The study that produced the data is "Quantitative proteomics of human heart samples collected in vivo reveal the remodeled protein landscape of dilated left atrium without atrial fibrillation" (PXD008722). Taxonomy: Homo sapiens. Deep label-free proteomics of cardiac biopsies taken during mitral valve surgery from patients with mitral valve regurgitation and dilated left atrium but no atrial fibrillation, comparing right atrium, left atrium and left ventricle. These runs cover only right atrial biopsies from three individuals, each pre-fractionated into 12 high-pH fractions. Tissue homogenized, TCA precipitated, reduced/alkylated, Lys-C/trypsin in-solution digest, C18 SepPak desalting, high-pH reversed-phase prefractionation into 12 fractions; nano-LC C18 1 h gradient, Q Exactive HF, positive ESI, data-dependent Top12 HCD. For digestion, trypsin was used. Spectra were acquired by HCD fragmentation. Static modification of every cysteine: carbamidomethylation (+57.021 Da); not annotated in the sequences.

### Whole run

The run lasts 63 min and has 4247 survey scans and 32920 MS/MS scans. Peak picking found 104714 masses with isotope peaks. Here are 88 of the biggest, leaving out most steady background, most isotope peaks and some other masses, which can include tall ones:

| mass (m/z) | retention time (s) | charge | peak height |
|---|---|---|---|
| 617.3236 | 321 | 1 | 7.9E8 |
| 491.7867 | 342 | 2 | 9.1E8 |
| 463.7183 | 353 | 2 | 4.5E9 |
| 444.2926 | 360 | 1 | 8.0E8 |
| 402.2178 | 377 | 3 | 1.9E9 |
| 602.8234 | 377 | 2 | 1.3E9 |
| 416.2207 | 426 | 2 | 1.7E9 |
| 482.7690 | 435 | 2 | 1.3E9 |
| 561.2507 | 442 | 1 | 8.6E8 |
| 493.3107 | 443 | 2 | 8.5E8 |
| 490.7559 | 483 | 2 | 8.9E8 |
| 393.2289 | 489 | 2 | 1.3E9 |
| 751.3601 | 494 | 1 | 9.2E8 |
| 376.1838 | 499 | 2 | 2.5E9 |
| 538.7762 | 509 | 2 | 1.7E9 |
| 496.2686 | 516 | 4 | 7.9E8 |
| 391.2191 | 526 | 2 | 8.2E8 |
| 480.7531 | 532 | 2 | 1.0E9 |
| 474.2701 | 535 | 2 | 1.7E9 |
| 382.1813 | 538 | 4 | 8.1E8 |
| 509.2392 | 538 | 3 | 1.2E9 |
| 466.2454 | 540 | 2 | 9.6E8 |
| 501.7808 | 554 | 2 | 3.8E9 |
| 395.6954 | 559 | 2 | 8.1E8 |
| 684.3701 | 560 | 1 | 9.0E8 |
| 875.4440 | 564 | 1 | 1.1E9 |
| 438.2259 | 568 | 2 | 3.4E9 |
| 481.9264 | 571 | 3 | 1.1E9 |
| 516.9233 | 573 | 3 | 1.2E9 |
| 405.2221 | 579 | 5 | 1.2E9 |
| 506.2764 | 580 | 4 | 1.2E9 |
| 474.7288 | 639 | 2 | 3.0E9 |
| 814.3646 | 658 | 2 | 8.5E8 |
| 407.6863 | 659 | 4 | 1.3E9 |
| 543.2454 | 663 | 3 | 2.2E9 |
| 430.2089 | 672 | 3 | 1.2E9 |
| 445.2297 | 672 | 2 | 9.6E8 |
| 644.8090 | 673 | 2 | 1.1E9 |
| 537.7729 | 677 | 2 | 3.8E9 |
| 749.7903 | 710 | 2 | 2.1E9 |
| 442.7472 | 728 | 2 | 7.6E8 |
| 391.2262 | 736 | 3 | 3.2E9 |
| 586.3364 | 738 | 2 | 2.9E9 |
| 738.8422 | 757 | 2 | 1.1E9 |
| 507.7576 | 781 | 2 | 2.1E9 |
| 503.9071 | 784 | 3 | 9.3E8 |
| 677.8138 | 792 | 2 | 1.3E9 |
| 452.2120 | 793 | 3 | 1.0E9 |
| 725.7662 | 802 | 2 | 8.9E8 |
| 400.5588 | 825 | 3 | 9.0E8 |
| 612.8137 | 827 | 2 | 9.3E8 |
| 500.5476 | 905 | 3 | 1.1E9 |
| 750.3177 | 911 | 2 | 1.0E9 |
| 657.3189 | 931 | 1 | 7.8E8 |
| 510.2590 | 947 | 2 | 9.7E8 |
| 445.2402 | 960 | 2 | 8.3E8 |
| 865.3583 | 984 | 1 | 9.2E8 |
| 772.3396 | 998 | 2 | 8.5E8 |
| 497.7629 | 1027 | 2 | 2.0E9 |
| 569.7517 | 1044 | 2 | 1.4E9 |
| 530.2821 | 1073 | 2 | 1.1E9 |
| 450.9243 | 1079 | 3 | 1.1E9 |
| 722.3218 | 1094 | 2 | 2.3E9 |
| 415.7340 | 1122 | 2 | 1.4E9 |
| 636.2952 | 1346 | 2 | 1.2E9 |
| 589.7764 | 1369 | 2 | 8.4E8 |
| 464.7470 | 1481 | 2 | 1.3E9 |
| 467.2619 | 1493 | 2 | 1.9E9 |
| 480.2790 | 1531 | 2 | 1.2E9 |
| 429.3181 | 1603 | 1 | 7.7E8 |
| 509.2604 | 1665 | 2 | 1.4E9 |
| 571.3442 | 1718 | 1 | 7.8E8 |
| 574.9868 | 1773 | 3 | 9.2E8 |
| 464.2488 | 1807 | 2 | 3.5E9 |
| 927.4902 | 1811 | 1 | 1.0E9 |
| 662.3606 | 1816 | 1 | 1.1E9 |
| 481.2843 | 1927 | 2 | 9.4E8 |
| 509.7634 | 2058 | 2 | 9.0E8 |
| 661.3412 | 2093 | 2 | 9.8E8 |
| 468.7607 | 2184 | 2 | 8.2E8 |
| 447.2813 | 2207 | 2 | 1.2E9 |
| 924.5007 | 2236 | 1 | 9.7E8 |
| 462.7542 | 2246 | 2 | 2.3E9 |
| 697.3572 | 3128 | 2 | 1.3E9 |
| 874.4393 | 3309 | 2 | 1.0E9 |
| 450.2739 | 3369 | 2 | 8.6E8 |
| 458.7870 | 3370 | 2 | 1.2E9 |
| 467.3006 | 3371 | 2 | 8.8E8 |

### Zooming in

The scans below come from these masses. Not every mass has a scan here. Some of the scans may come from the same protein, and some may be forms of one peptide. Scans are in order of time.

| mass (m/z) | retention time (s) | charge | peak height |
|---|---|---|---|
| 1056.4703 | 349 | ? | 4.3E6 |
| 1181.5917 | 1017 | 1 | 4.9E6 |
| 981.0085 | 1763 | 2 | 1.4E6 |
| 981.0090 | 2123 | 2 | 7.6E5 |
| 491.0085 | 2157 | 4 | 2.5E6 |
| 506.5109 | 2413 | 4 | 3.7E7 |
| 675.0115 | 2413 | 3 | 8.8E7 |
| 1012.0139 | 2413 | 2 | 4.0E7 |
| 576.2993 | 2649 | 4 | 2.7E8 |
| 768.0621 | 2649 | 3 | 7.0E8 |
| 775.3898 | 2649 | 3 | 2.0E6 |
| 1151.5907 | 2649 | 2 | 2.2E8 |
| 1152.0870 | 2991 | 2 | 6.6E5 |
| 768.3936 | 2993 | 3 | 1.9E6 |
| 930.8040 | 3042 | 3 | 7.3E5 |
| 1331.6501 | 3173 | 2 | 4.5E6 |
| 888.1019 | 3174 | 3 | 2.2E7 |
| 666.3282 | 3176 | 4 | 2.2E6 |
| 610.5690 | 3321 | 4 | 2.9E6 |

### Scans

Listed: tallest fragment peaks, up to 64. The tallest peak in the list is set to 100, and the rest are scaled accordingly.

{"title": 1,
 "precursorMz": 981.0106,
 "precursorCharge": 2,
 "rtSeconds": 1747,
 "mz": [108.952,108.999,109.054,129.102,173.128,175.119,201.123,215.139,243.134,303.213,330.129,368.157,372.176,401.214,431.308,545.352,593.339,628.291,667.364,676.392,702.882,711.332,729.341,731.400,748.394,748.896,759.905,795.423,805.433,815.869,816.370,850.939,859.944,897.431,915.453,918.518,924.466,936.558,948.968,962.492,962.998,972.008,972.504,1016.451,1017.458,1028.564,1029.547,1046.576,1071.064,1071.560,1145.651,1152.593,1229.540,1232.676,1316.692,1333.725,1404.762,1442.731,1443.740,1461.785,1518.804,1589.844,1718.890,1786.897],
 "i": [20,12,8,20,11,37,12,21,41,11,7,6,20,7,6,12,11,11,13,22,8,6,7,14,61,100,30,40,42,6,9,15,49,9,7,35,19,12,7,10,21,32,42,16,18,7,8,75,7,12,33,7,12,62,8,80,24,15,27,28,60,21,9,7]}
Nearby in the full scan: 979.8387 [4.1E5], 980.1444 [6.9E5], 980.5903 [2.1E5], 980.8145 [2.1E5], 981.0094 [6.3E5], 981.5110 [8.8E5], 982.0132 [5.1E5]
Fragment assignments:
m/z 175.119: y1
m/z 303.213: y2
m/z 431.308: y3
m/z 545.352: y4
m/z 676.392: y5
m/z 805.433: y6
m/z 918.518: y7
m/z 1046.576: y8
m/z 1145.651: y9
m/z 1232.676: y10
m/z 1333.725: y11
m/z 667.364: y11^2+
m/z 1404.762: y12
m/z 702.882: y12^2+
m/z 1461.785: y13
m/z 731.400: y13^2+
m/z 1518.804: y14
m/z 759.905: y14^2+
m/z 1589.844: y15
m/z 795.423: y15^2+
m/z 1718.890: y16
m/z 859.944: y16^2+
m/z 924.466: y17^2+
m/z 243.134: b2
m/z 372.176: b3
m/z 628.291: b7
m/z 729.341: b8
m/z 816.370: b9
m/z 1786.897: b17
m/z 1028.564: y8-H2O
m/z 1029.547: y8-NH3
m/z 1316.692: y11-NH3
m/z 850.939: y16-H2O^2+
m/z 711.332: b8-H2O
m/z 897.431: b10-H2O
m/z 215.139: a2
m/z 972.008: precursor-H2O^2+
m/z 972.504: precursor-NH3^2+
m/z 330.129: int(EEA)
Assignment: LEEAGGATSVQIEMNKKR, probability 99%

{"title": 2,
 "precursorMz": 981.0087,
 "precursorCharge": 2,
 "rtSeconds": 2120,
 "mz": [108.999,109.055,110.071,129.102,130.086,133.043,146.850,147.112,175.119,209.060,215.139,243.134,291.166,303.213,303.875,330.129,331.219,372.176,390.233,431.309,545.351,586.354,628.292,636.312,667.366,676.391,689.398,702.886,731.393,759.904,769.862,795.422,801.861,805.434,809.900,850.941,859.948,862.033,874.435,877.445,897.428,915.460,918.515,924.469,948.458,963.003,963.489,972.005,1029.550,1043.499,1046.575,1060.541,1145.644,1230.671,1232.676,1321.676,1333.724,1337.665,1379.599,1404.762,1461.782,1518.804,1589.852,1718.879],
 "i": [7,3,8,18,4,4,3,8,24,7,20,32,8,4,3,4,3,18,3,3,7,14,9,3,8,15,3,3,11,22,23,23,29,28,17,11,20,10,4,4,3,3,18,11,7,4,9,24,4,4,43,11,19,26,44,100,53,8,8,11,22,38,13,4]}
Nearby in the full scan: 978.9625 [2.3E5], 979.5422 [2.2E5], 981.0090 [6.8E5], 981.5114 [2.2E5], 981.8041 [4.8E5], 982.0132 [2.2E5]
The same precursor as scan 1, but 6 min later. The peaks in common include scan 1's y13^2+, y14, y14^2+, y15, y15^2+, y16, y16^2+ and y17^2+.
Fragment assignments:
m/z 175.119: y1
m/z 303.213: y2
m/z 431.309: y3
m/z 545.351: y4
m/z 676.391: y5
m/z 805.434: y6
m/z 918.515: y7
m/z 1046.575: y8
m/z 1145.644: y9
m/z 1232.676: y10
m/z 1333.724: y11
m/z 667.366: y11^2+
m/z 1404.762: y12
m/z 702.886: y12^2+
m/z 1461.782: y13
m/z 731.393: y13^2+
m/z 1518.804: y14
m/z 759.904: y14^2+
m/z 1589.852: y15
m/z 795.422: y15^2+
m/z 1718.879: y16
m/z 859.948: y16^2+
m/z 924.469: y17^2+
m/z 243.134: b2
m/z 372.176: b3
m/z 628.292: b7
m/z 1043.499: b11
m/z 1029.550: y8-NH3
m/z 850.941: y16-H2O^2+
m/z 915.460: y17-H2O^2+
m/z 897.428: b10-H2O
m/z 215.139: a2
m/z 972.005: precursor-H2O^2+
m/z 330.129: int(EEA)
Assignment: LEEAGGATSVQIEMNKKR, probability 99%

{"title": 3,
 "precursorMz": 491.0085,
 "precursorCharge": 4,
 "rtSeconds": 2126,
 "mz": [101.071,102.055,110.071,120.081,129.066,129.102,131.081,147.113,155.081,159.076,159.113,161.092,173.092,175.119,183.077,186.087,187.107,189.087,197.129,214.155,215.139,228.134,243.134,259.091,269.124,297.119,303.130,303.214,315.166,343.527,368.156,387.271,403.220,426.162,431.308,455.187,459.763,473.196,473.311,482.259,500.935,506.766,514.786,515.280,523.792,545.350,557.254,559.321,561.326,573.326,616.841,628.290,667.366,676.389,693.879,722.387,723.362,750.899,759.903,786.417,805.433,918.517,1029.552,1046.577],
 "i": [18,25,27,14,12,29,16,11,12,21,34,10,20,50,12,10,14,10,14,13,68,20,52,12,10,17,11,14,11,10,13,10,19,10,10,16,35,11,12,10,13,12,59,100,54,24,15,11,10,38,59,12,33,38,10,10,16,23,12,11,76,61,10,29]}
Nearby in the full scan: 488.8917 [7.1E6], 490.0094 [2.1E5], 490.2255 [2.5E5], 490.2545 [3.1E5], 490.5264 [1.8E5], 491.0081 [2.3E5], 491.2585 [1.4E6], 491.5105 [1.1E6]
The same neutral mass as scan 1, in a different charge state, but 6 min later. Shared peaks include scan 1's y3, y4, y5, y6, y7, y8, y11^2+ and y14^2+.
Fragment assignments:
m/z 175.119: y1
m/z 303.214: y2
m/z 431.308: y3
m/z 545.350: y4
m/z 676.389: y5
m/z 805.433: y6
m/z 403.220: y6^2+
m/z 918.517: y7
m/z 459.763: y7^2+
m/z 1046.577: y8
m/z 523.792: y8^2+
m/z 573.326: y9^2+
m/z 616.841: y10^2+
m/z 667.366: y11^2+
m/z 759.903: y14^2+
m/z 243.134: b2
m/z 557.254: b6
m/z 628.290: b7
m/z 1029.552: y8-NH3
m/z 514.786: y8-H2O^2+
m/z 515.280: y8-NH3^2+
m/z 693.879: y12-H2O^2+
m/z 722.387: y13-H2O^2+
m/z 750.899: y14-H2O^2+
m/z 786.417: y15-H2O^2+
m/z 215.139: a2
m/z 129.066: int(AG)
m/z 155.081: int(AT-H2O)
m/z 159.113: int(SV-CO)
m/z 161.092: int(TS-CO)
m/z 173.092: int(AT)
m/z 186.087: int(AGG)
m/z 187.107: int(SV)
m/z 189.087: int(TS)
m/z 228.134: int(VQ)
m/z 259.091: int(EE)
m/z 315.166: int(SVQ)
m/z 101.071: immonium Q
m/z 102.055: immonium E
Assignment: LEEAGGATSVQIEMNKKR, probability 99%

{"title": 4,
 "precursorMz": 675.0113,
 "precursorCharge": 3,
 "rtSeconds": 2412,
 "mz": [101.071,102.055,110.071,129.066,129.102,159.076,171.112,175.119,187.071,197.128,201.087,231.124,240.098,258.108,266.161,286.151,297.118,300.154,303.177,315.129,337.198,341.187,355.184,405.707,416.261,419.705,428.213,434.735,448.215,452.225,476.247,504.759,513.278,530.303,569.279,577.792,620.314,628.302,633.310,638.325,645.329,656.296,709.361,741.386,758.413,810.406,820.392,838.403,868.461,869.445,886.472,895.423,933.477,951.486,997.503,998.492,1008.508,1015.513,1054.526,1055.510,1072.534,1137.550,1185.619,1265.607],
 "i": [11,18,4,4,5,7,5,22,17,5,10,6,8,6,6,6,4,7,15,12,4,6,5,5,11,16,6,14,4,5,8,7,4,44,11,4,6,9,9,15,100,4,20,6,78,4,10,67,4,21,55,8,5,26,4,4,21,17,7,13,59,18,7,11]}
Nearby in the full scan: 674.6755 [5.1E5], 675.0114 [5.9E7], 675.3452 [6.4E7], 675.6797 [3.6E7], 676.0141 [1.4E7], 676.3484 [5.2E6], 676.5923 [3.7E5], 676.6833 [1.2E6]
Fragment assignments:
m/z 175.119: y1
m/z 303.177: y2
m/z 416.261: y3
m/z 530.303: y4
m/z 645.329: y5
m/z 758.413: y6
m/z 886.472: y7
m/z 1015.513: y8
m/z 1072.534: y9
m/z 1185.619: y10
m/z 266.161: b2
m/z 337.198: b3
m/z 452.225: b4
m/z 638.325: b6
m/z 709.361: b7
m/z 355.184: b7^2+
m/z 838.403: b8
m/z 419.705: b8^2+
m/z 951.486: b9
m/z 476.247: b9^2+
m/z 1008.508: b10
m/z 504.759: b10^2+
m/z 1137.550: b11
m/z 569.279: b11^2+
m/z 1265.607: b12
m/z 633.310: b12^2+
m/z 286.151: y2-NH3
m/z 513.278: y4-NH3
m/z 628.302: y5-NH3
m/z 741.386: y6-NH3
m/z 868.461: y7-H2O
m/z 869.445: y7-NH3
m/z 434.735: y7-H2O^2+
m/z 997.503: y8-H2O
m/z 998.492: y8-NH3
m/z 1054.526: y9-H2O
m/z 1055.510: y9-NH3
m/z 620.314: b6-H2O
m/z 820.392: b8-H2O
m/z 933.477: b9-H2O
m/z 810.406: a8
m/z 159.076: int(AD-CO)
m/z 171.112: int(VA)
m/z 187.071: int(AD)
m/z 201.087: int(AE)
m/z 240.098: int(EQ-H2O)
m/z 258.108: int(EQ)
m/z 297.118: int(GEQ-H2O)
m/z 300.154: int(VAE)
m/z 315.129: int(GEQ)
m/z 428.213: int(LGEQ)
m/z 101.071: immonium Q
m/z 102.055: immonium E
m/z 110.071: immonium H
Assignment: KHADSVAELGEQIDNLQR, probability 99%

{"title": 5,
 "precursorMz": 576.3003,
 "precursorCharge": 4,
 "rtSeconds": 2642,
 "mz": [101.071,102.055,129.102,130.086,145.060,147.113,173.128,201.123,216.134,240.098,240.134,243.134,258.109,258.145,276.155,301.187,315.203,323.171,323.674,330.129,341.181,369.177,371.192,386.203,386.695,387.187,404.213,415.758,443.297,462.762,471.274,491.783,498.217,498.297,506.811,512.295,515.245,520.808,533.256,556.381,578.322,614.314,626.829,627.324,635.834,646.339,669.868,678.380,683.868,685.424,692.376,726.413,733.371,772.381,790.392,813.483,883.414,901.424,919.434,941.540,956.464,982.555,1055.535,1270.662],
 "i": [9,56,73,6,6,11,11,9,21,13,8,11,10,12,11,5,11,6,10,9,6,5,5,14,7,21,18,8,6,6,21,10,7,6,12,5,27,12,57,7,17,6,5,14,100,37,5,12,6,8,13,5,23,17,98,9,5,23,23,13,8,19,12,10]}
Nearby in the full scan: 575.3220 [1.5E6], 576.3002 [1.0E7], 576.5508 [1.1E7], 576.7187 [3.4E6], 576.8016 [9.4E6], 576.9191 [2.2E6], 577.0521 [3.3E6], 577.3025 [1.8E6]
Fragment assignments:
m/z 147.113: y1
m/z 276.155: y2
m/z 404.213: y3
m/z 533.256: y4
m/z 646.339: y5
m/z 323.674: y5^2+
m/z 733.371: y6
m/z 790.392: y7
m/z 919.434: y8
m/z 216.134: b2
m/z 315.203: b3
m/z 443.297: b4
m/z 556.381: b5
m/z 685.424: b6
m/z 813.483: b7
m/z 941.540: b8
m/z 471.274: b8^2+
m/z 520.808: b9^2+
m/z 578.322: b10^2+
m/z 1270.662: b11
m/z 635.834: b11^2+
m/z 692.376: b12^2+
m/z 129.102: y1-H2O
m/z 130.086: y1-NH3
m/z 258.145: y2-H2O
m/z 386.203: y3-H2O
m/z 387.187: y3-NH3
m/z 515.245: y4-H2O
m/z 772.381: y7-H2O
m/z 386.695: y7-H2O^2+
m/z 901.424: y8-H2O
m/z 462.762: b8-NH3^2+
m/z 512.295: b9-NH3^2+
m/z 626.829: b11-H2O^2+
m/z 627.324: b11-NH3^2+
m/z 683.868: b12-NH3^2+
m/z 145.060: int(GS)
m/z 173.128: int(SL-CO)
m/z 201.123: int(SL)
m/z 240.098: int(EQ-H2O)
m/z 243.134: int(LE)
m/z 258.109: int(EQ)
m/z 330.129: int(VDD)
m/z 371.192: int(LEQ)
m/z 101.071: immonium Q
m/z 102.055: immonium E
Assignment: SKVKLEQQVDDLEGSLEQEK, probability 99%

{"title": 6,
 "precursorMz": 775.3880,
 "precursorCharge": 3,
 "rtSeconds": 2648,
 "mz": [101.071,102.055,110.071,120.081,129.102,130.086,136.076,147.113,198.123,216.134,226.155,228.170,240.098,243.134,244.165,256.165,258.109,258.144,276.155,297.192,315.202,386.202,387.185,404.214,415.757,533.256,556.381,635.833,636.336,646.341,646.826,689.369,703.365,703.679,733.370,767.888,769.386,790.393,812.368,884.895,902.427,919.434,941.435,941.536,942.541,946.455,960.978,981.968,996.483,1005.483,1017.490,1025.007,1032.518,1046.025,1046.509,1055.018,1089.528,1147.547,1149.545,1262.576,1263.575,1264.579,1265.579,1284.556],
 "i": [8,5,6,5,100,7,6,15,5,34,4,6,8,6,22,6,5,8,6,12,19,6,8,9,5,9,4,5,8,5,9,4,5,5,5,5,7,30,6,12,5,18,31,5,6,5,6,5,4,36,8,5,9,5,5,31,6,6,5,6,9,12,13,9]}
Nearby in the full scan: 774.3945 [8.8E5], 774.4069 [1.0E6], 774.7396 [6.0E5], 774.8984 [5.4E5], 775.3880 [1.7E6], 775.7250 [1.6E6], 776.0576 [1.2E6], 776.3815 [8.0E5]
Against scan 5, this peptide measures about 21.97 Da heavier. Recurring here: scan 5's y1, y2, y3, y4, y5, y6, y7 and y8. Shifted by that mass, divided by the ion's charge: scan 5's b11^2+ to 646.826, b12^2+ to 703.365.
Fragment assignments:
m/z 147.113: y1
m/z 276.155: y2
m/z 404.214: y3
m/z 533.256: y4
m/z 646.341: y5
m/z 733.370: y6
m/z 790.393: y7
m/z 919.434: y8
m/z 1032.518: y9
m/z 1284.556: y11
m/z 884.895: y15^2+
m/z 941.435: y16^2+
m/z 1005.483: y17^2+
m/z 1055.018: y18^2+
m/z 703.679: y18^3+
m/z 216.134: b2
m/z 315.202: b3
m/z 556.381: b5
m/z 941.536: b8
m/z 646.826: b11^2+
m/z 703.365: b12^2+
m/z 767.888: b13^2+
m/z 960.978: b17^2+
m/z 1025.007: b18^2+
m/z 1089.528: b19^2+
m/z 129.102: y1-H2O
m/z 130.086: y1-NH3
m/z 258.144: y2-H2O
m/z 386.202: y3-H2O
m/z 387.185: y3-NH3
m/z 996.483: y17-H2O^2+
m/z 1046.509: y18-NH3^2+
m/z 198.123: b2-H2O
m/z 297.192: b3-H2O
m/z 769.386: precursor-H2O^3+
m/z 228.170: int(KV)
m/z 240.098: int(EQ-H2O)
m/z 243.134: int(LE)
m/z 258.109: int(EQ)
m/z 101.071: immonium Q
m/z 102.055: immonium E
m/z 942.541: b8 iso1
Assignment: SKVKLEQQVDDLEGSLEQEK plus a sodium ion in place of a proton (+21.982 Da), site not determined, probability 90%

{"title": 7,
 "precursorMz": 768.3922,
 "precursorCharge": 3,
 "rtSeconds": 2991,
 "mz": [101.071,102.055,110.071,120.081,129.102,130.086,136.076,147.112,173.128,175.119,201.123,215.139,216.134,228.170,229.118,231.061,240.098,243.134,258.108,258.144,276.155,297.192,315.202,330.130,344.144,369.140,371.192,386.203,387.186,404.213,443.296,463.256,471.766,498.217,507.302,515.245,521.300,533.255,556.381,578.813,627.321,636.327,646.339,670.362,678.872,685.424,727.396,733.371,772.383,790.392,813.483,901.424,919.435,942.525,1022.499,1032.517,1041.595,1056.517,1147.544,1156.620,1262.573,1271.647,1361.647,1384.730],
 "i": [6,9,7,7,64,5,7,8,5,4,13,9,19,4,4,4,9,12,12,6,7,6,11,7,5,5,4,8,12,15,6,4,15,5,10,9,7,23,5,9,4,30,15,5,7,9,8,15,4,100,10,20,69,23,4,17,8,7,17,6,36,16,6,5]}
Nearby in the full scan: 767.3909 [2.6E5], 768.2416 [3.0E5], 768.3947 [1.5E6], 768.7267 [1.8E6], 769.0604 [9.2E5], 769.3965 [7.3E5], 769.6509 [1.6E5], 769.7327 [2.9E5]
Against scan 5, the neutral mass is about 0.98 Da heavier. Recurring here: scan 5's y1, y2, y3, y4, y5, y6, y7 and y8. Moved by the same mass, divided by the ion's charge: that scan's b8 to 942.525, b8^2+ to 471.766, b9^2+ to 521.300, b10^2+ to 578.813, b11 to 1271.647.
Fragment assignments:
m/z 147.112: y1
m/z 276.155: y2
m/z 404.213: y3
m/z 533.255: y4
m/z 646.339: y5
m/z 733.371: y6
m/z 790.392: y7
m/z 919.435: y8
m/z 1032.517: y9
m/z 1147.544: y10
m/z 1262.573: y11
m/z 1361.647: y12
m/z 216.134: b2
m/z 315.202: b3
m/z 443.296: b4
m/z 556.381: b5
m/z 685.424: b6
m/z 813.483: b7
m/z 942.525: b8
m/z 471.766: b8^2+
m/z 1041.595: b9
m/z 521.300: b9^2+
m/z 1156.620: b10
m/z 578.813: b10^2+
m/z 1271.647: b11
m/z 636.327: b11^2+
m/z 1384.730: b12
m/z 129.102: y1-H2O
m/z 130.086: y1-NH3
m/z 258.144: y2-H2O
m/z 386.203: y3-H2O
m/z 387.186: y3-NH3
m/z 515.245: y4-H2O
m/z 772.383: y7-H2O
m/z 901.424: y8-H2O
m/z 297.192: b3-H2O
m/z 463.256: b8-NH3^2+
m/z 627.321: b11-H2O^2+
m/z 173.128: int(SL-CO)
m/z 201.123: int(SL)
m/z 215.139: int(LE-CO)
m/z 228.170: int(KV)
m/z 229.118: int(Q(+0.98)V)
m/z 231.061: int(DD)
m/z 240.098: int(EQ-H2O)
m/z 243.134: int(LE)
m/z 258.108: int(EQ)
m/z 330.130: int(VDD)
m/z 344.144: int(Q(+0.98)VD)
m/z 371.192: int(LEQ)
m/z 101.071: immonium Q
m/z 102.055: immonium E
Assignment: SKVKLEQQ(+0.98)VDDLEGSLEQEK, probability 90%; SKVKLEQ(+0.98)QVDDLEGSLEQEK, probability 10%
The peaks do not settle the modification site.

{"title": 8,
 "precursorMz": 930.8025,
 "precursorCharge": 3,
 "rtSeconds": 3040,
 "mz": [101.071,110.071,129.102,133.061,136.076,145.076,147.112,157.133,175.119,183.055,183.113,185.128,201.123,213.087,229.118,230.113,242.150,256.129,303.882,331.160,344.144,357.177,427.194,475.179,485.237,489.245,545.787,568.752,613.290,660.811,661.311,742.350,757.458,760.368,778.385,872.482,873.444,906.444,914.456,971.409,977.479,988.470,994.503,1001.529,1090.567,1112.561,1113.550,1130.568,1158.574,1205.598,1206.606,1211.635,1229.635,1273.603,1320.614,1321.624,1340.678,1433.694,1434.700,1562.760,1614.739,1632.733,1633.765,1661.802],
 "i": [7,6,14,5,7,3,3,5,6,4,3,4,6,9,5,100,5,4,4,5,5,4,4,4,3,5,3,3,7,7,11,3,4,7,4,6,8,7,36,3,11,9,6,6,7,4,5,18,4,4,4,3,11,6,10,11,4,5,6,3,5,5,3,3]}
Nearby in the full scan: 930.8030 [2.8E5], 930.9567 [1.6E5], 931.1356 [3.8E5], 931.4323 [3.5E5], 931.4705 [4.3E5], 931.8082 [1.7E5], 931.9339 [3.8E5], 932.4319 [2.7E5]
Fragment assignments:
m/z 147.112: y1
m/z 757.458: y7
m/z 872.482: y8
m/z 1001.529: y9
m/z 1130.568: y10
m/z 1229.635: y11
m/z 185.128: b2
m/z 778.385: b7
m/z 906.444: b8
m/z 977.479: b9
m/z 489.245: b9^2+
m/z 1090.567: b10
m/z 545.787: b10^2+
m/z 1205.598: b11
m/z 1320.614: b12
m/z 660.811: b12^2+
m/z 1433.694: b13
m/z 129.102: y1-H2O
m/z 1112.561: y10-H2O
m/z 1113.550: y10-NH3
m/z 1211.635: y11-H2O
m/z 1340.678: y12-NH3
m/z 760.368: b7-H2O
m/z 157.133: a2
m/z 344.144: int(LDD)
m/z 357.177: int(DLQ)
m/z 101.071: immonium Q
m/z 110.071: immonium H
m/z 661.311: b12^2+ iso1
m/z 1206.606: b11 iso1
m/z 1321.624: b12 iso1
m/z 1434.700: b13 iso1
Assignment: ALQEAHQQALDDLQVEEDKVNSLS(-18.01)K, probability 30%; ALQEAHQQALDDLQVEEDKVNS(-18.01)LSK, probability 30%; ALQEAHQQALDDLQVEED(-18.01)KVNSLSK, probability 10%; something else, probability 30%
The peaks do not settle the modification site.

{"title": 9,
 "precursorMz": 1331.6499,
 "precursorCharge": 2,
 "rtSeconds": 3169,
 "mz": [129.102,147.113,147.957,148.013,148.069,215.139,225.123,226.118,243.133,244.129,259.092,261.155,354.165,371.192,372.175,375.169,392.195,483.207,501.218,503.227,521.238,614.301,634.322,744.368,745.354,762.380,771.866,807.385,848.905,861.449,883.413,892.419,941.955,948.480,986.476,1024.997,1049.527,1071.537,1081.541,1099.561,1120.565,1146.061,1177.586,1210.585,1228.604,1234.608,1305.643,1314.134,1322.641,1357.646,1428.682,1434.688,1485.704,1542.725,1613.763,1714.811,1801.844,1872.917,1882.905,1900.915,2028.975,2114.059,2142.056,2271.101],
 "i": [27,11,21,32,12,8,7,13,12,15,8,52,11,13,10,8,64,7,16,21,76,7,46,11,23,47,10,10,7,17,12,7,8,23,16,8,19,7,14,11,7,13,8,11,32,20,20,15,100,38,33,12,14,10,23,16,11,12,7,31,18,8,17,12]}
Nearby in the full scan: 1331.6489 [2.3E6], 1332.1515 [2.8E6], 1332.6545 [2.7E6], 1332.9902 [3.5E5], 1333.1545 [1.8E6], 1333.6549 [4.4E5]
Fragment assignments:
m/z 147.113: y1
m/z 261.155: y2
m/z 392.195: y3
m/z 521.238: y4
m/z 634.322: y5
m/z 762.380: y6
m/z 861.449: y7
m/z 948.480: y8
m/z 1049.527: y9
m/z 1120.565: y10
m/z 1177.586: y11
m/z 1234.608: y12
m/z 1305.643: y13
m/z 1434.688: y14
m/z 1024.997: y19^2+
m/z 1081.541: y20^2+
m/z 1146.061: y21^2+
m/z 1210.585: y22^2+
m/z 243.133: b2
m/z 372.175: b3
m/z 501.218: b4
m/z 614.301: b5
m/z 986.476: b8
m/z 1099.561: b9
m/z 1228.604: b10
m/z 1357.646: b11
m/z 1428.682: b12
m/z 1485.704: b13
m/z 1542.725: b14
m/z 771.866: b14^2+
m/z 1613.763: b15
m/z 807.385: b15^2+
m/z 1714.811: b16
m/z 1801.844: b17
m/z 1900.915: b18
m/z 2028.975: b19
m/z 2142.056: b20
m/z 1071.537: b20^2+
m/z 2271.101: b21
m/z 129.102: y1-H2O
m/z 244.129: y2-NH3
m/z 375.169: y3-NH3
m/z 503.227: y4-H2O
m/z 744.368: y6-H2O
m/z 745.354: y6-NH3
m/z 225.123: b2-H2O
m/z 354.165: b3-H2O
m/z 483.207: b4-H2O
m/z 848.905: b16-H2O^2+
m/z 892.419: b17-H2O^2+
m/z 1882.905: b18-H2O
m/z 941.955: b18-H2O^2+
m/z 215.139: a2
m/z 1872.917: a18
m/z 2114.059: a20
m/z 1322.641: precursor-H2O^2+
m/z 259.092: int(EE)
m/z 371.192: int(QIE)
Assignment: ELEEISERLEEAGGATSVQIEMNK, probability 99%

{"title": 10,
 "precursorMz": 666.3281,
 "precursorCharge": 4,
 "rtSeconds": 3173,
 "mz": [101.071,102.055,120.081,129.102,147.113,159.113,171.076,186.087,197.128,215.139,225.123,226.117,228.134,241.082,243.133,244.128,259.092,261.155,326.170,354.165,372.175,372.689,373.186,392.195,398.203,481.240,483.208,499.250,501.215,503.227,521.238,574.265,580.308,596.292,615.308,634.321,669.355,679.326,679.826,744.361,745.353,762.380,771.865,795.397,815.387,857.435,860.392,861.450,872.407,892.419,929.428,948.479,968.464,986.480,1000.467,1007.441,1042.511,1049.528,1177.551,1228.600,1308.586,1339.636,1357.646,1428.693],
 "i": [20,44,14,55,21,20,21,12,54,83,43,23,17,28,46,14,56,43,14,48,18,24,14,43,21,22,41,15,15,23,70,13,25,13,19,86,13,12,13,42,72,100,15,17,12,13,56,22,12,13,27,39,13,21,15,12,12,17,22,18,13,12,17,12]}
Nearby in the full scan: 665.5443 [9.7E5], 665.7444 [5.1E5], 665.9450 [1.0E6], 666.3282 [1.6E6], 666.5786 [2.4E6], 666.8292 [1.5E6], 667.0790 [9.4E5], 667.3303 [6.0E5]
Same neutral mass as scan 9, in a different charge state and at about the same time. The peaks in common include that scan's y2, y3, y4, y5, y6, y7, y8 and y9.
Fragment assignments:
m/z 147.113: y1
m/z 261.155: y2
m/z 392.195: y3
m/z 521.238: y4
m/z 634.321: y5
m/z 762.380: y6
m/z 861.450: y7
m/z 948.479: y8
m/z 1049.528: y9
m/z 243.133: b2
m/z 372.175: b3
m/z 501.215: b4
m/z 986.480: b8
m/z 1228.600: b10
m/z 1357.646: b11
m/z 679.326: b11^2+
m/z 1428.693: b12
m/z 771.865: b14^2+
m/z 129.102: y1-H2O
m/z 244.128: y2-NH3
m/z 503.227: y4-H2O
m/z 745.353: y6-NH3
m/z 372.689: y6-H2O^2+
m/z 225.123: b2-H2O
m/z 354.165: b3-H2O
m/z 483.208: b4-H2O
m/z 596.292: b5-H2O
m/z 968.464: b8-H2O
m/z 1339.636: b11-H2O
m/z 892.419: b17-H2O^2+
m/z 102.055: a1
m/z 215.139: a2
m/z 186.087: int(AGG)
m/z 228.134: int(VQ)
m/z 241.082: int(EE-H2O)
m/z 259.092: int(EE)
m/z 101.071: immonium Q
m/z 679.826: b11^2+ iso1
Assignment: ELEEISERLEEAGGATSVQIEMNK, probability 99%

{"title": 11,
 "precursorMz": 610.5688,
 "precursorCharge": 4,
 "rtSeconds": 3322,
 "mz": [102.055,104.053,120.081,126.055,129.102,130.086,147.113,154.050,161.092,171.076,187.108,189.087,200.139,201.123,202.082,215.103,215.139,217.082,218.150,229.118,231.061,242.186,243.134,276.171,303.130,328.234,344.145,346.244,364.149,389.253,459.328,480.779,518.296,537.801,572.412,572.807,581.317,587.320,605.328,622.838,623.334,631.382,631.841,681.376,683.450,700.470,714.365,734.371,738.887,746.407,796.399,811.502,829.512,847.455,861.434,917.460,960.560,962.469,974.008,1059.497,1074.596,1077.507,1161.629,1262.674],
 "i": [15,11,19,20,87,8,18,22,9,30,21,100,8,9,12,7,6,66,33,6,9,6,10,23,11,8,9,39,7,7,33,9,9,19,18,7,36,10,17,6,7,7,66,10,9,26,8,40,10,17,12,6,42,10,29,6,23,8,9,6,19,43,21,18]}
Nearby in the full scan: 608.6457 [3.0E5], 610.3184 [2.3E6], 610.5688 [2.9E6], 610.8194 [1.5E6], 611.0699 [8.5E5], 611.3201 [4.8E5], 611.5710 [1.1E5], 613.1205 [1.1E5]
Fragment assignments:
m/z 147.113: y1
m/z 218.150: y2
m/z 346.244: y3
m/z 459.328: y4
m/z 572.412: y5
m/z 700.470: y6
m/z 829.512: y7
m/z 960.560: y8
m/z 480.779: y8^2+
m/z 1074.596: y9
m/z 537.801: y9^2+
m/z 1161.629: y10
m/z 581.317: y10^2+
m/z 1262.674: y11
m/z 631.841: y11^2+
m/z 681.376: y12^2+
m/z 738.887: y13^2+
m/z 796.399: y14^2+
m/z 917.460: y16^2+
m/z 974.008: y17^2+
m/z 217.082: b2
m/z 364.149: b3
m/z 605.328: b5
m/z 734.371: b6
m/z 847.455: b7
m/z 1077.507: b9
m/z 129.102: y1-H2O
m/z 130.086: y1-NH3
m/z 200.139: y2-H2O
m/z 201.123: y2-NH3
m/z 328.234: y3-H2O
m/z 683.450: y6-NH3
m/z 811.502: y7-H2O
m/z 572.807: y10-NH3^2+
m/z 622.838: y11-H2O^2+
m/z 623.334: y11-NH3^2+
m/z 587.320: b5-H2O
m/z 1059.497: b9-H2O
m/z 189.087: a2
m/z 187.108: int(DV-CO)
m/z 202.082: int(SN)
m/z 215.103: int(DV)
m/z 215.139: int(LE-CO)
m/z 229.118: int(LD)
m/z 231.061: int(DD)
m/z 242.186: int(KL)
m/z 243.134: int(LE)
m/z 276.171: int(FK)
m/z 303.130: int(TSN)
m/z 344.145: int(LDD)
m/z 389.253: int(FKL)
m/z 518.296: int(EFKL)
m/z 102.055: immonium E
m/z 104.053: immonium M
m/z 120.081: immonium F
Assignment: SEFKLELDDVTSNMEQIIKAK at M+1, probability 99%

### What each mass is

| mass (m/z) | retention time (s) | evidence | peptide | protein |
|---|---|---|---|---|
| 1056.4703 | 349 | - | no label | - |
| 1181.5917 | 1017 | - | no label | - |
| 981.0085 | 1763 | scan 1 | LEEAGGATSVQIEMNKKR | MYH6 (or a close relative) |
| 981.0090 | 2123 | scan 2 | LEEAGGATSVQIEMNKKR | MYH6 (or a close relative) |
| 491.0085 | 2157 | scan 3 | LEEAGGATSVQIEMNKKR | MYH6 (or a close relative) |
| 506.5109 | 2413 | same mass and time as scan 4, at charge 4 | KHADSVAELGEQIDNLQR | MYH6 (or a close relative) |
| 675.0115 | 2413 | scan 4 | KHADSVAELGEQIDNLQR | MYH6 (or a close relative) |
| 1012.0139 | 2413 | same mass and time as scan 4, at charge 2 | KHADSVAELGEQIDNLQR | MYH6 (or a close relative) |
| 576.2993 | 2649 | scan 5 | SKVKLEQQVDDLEGSLEQEK | MYH6 |
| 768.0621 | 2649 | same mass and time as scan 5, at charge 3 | SKVKLEQQVDDLEGSLEQEK | MYH6 |
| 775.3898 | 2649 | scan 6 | SKVKLEQQVDDLEGSLEQEK with a sodium ion in place of a proton (+21.982 Da) (unlocalised) | MYH6 |
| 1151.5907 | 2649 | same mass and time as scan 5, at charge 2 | SKVKLEQQVDDLEGSLEQEK | MYH6 |
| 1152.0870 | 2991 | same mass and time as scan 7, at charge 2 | SKVKLEQQ(+0.98)VDDLEGSLEQEK (site uncertain) | MYH6 |
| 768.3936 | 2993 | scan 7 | SKVKLEQQ(+0.98)VDDLEGSLEQEK (site uncertain) | MYH6 |
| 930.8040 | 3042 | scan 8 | ALQEAHQQALDDLQVEEDKVNSLS(-18.01)K (only a guess) | MYH6, if the peptide is right |
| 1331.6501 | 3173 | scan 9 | ELEEISERLEEAGGATSVQIEMNK | MYH6 (or a close relative) |
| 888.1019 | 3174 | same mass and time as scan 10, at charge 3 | ELEEISERLEEAGGATSVQIEMNK | MYH6 (or a close relative) |
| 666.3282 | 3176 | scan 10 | ELEEISERLEEAGGATSVQIEMNK | MYH6 (or a close relative) |
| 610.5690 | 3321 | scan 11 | SEFKLELDDVTSNMEQIIKAK at M+1 | MYH6 (or a close relative) |

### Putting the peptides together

- Scans 1, 2, 3, 4, 5, 6, 7, 9, 10 and 11: 5 peptides of Myosin-6 (MYH6, P13533). These scans cover residues 1025-1044, 1144-1169, 1197-1214 and 1224-1244 of its 1939 residues. 4 of the peptides could also come from a close relative. Scan 8 may belong here too.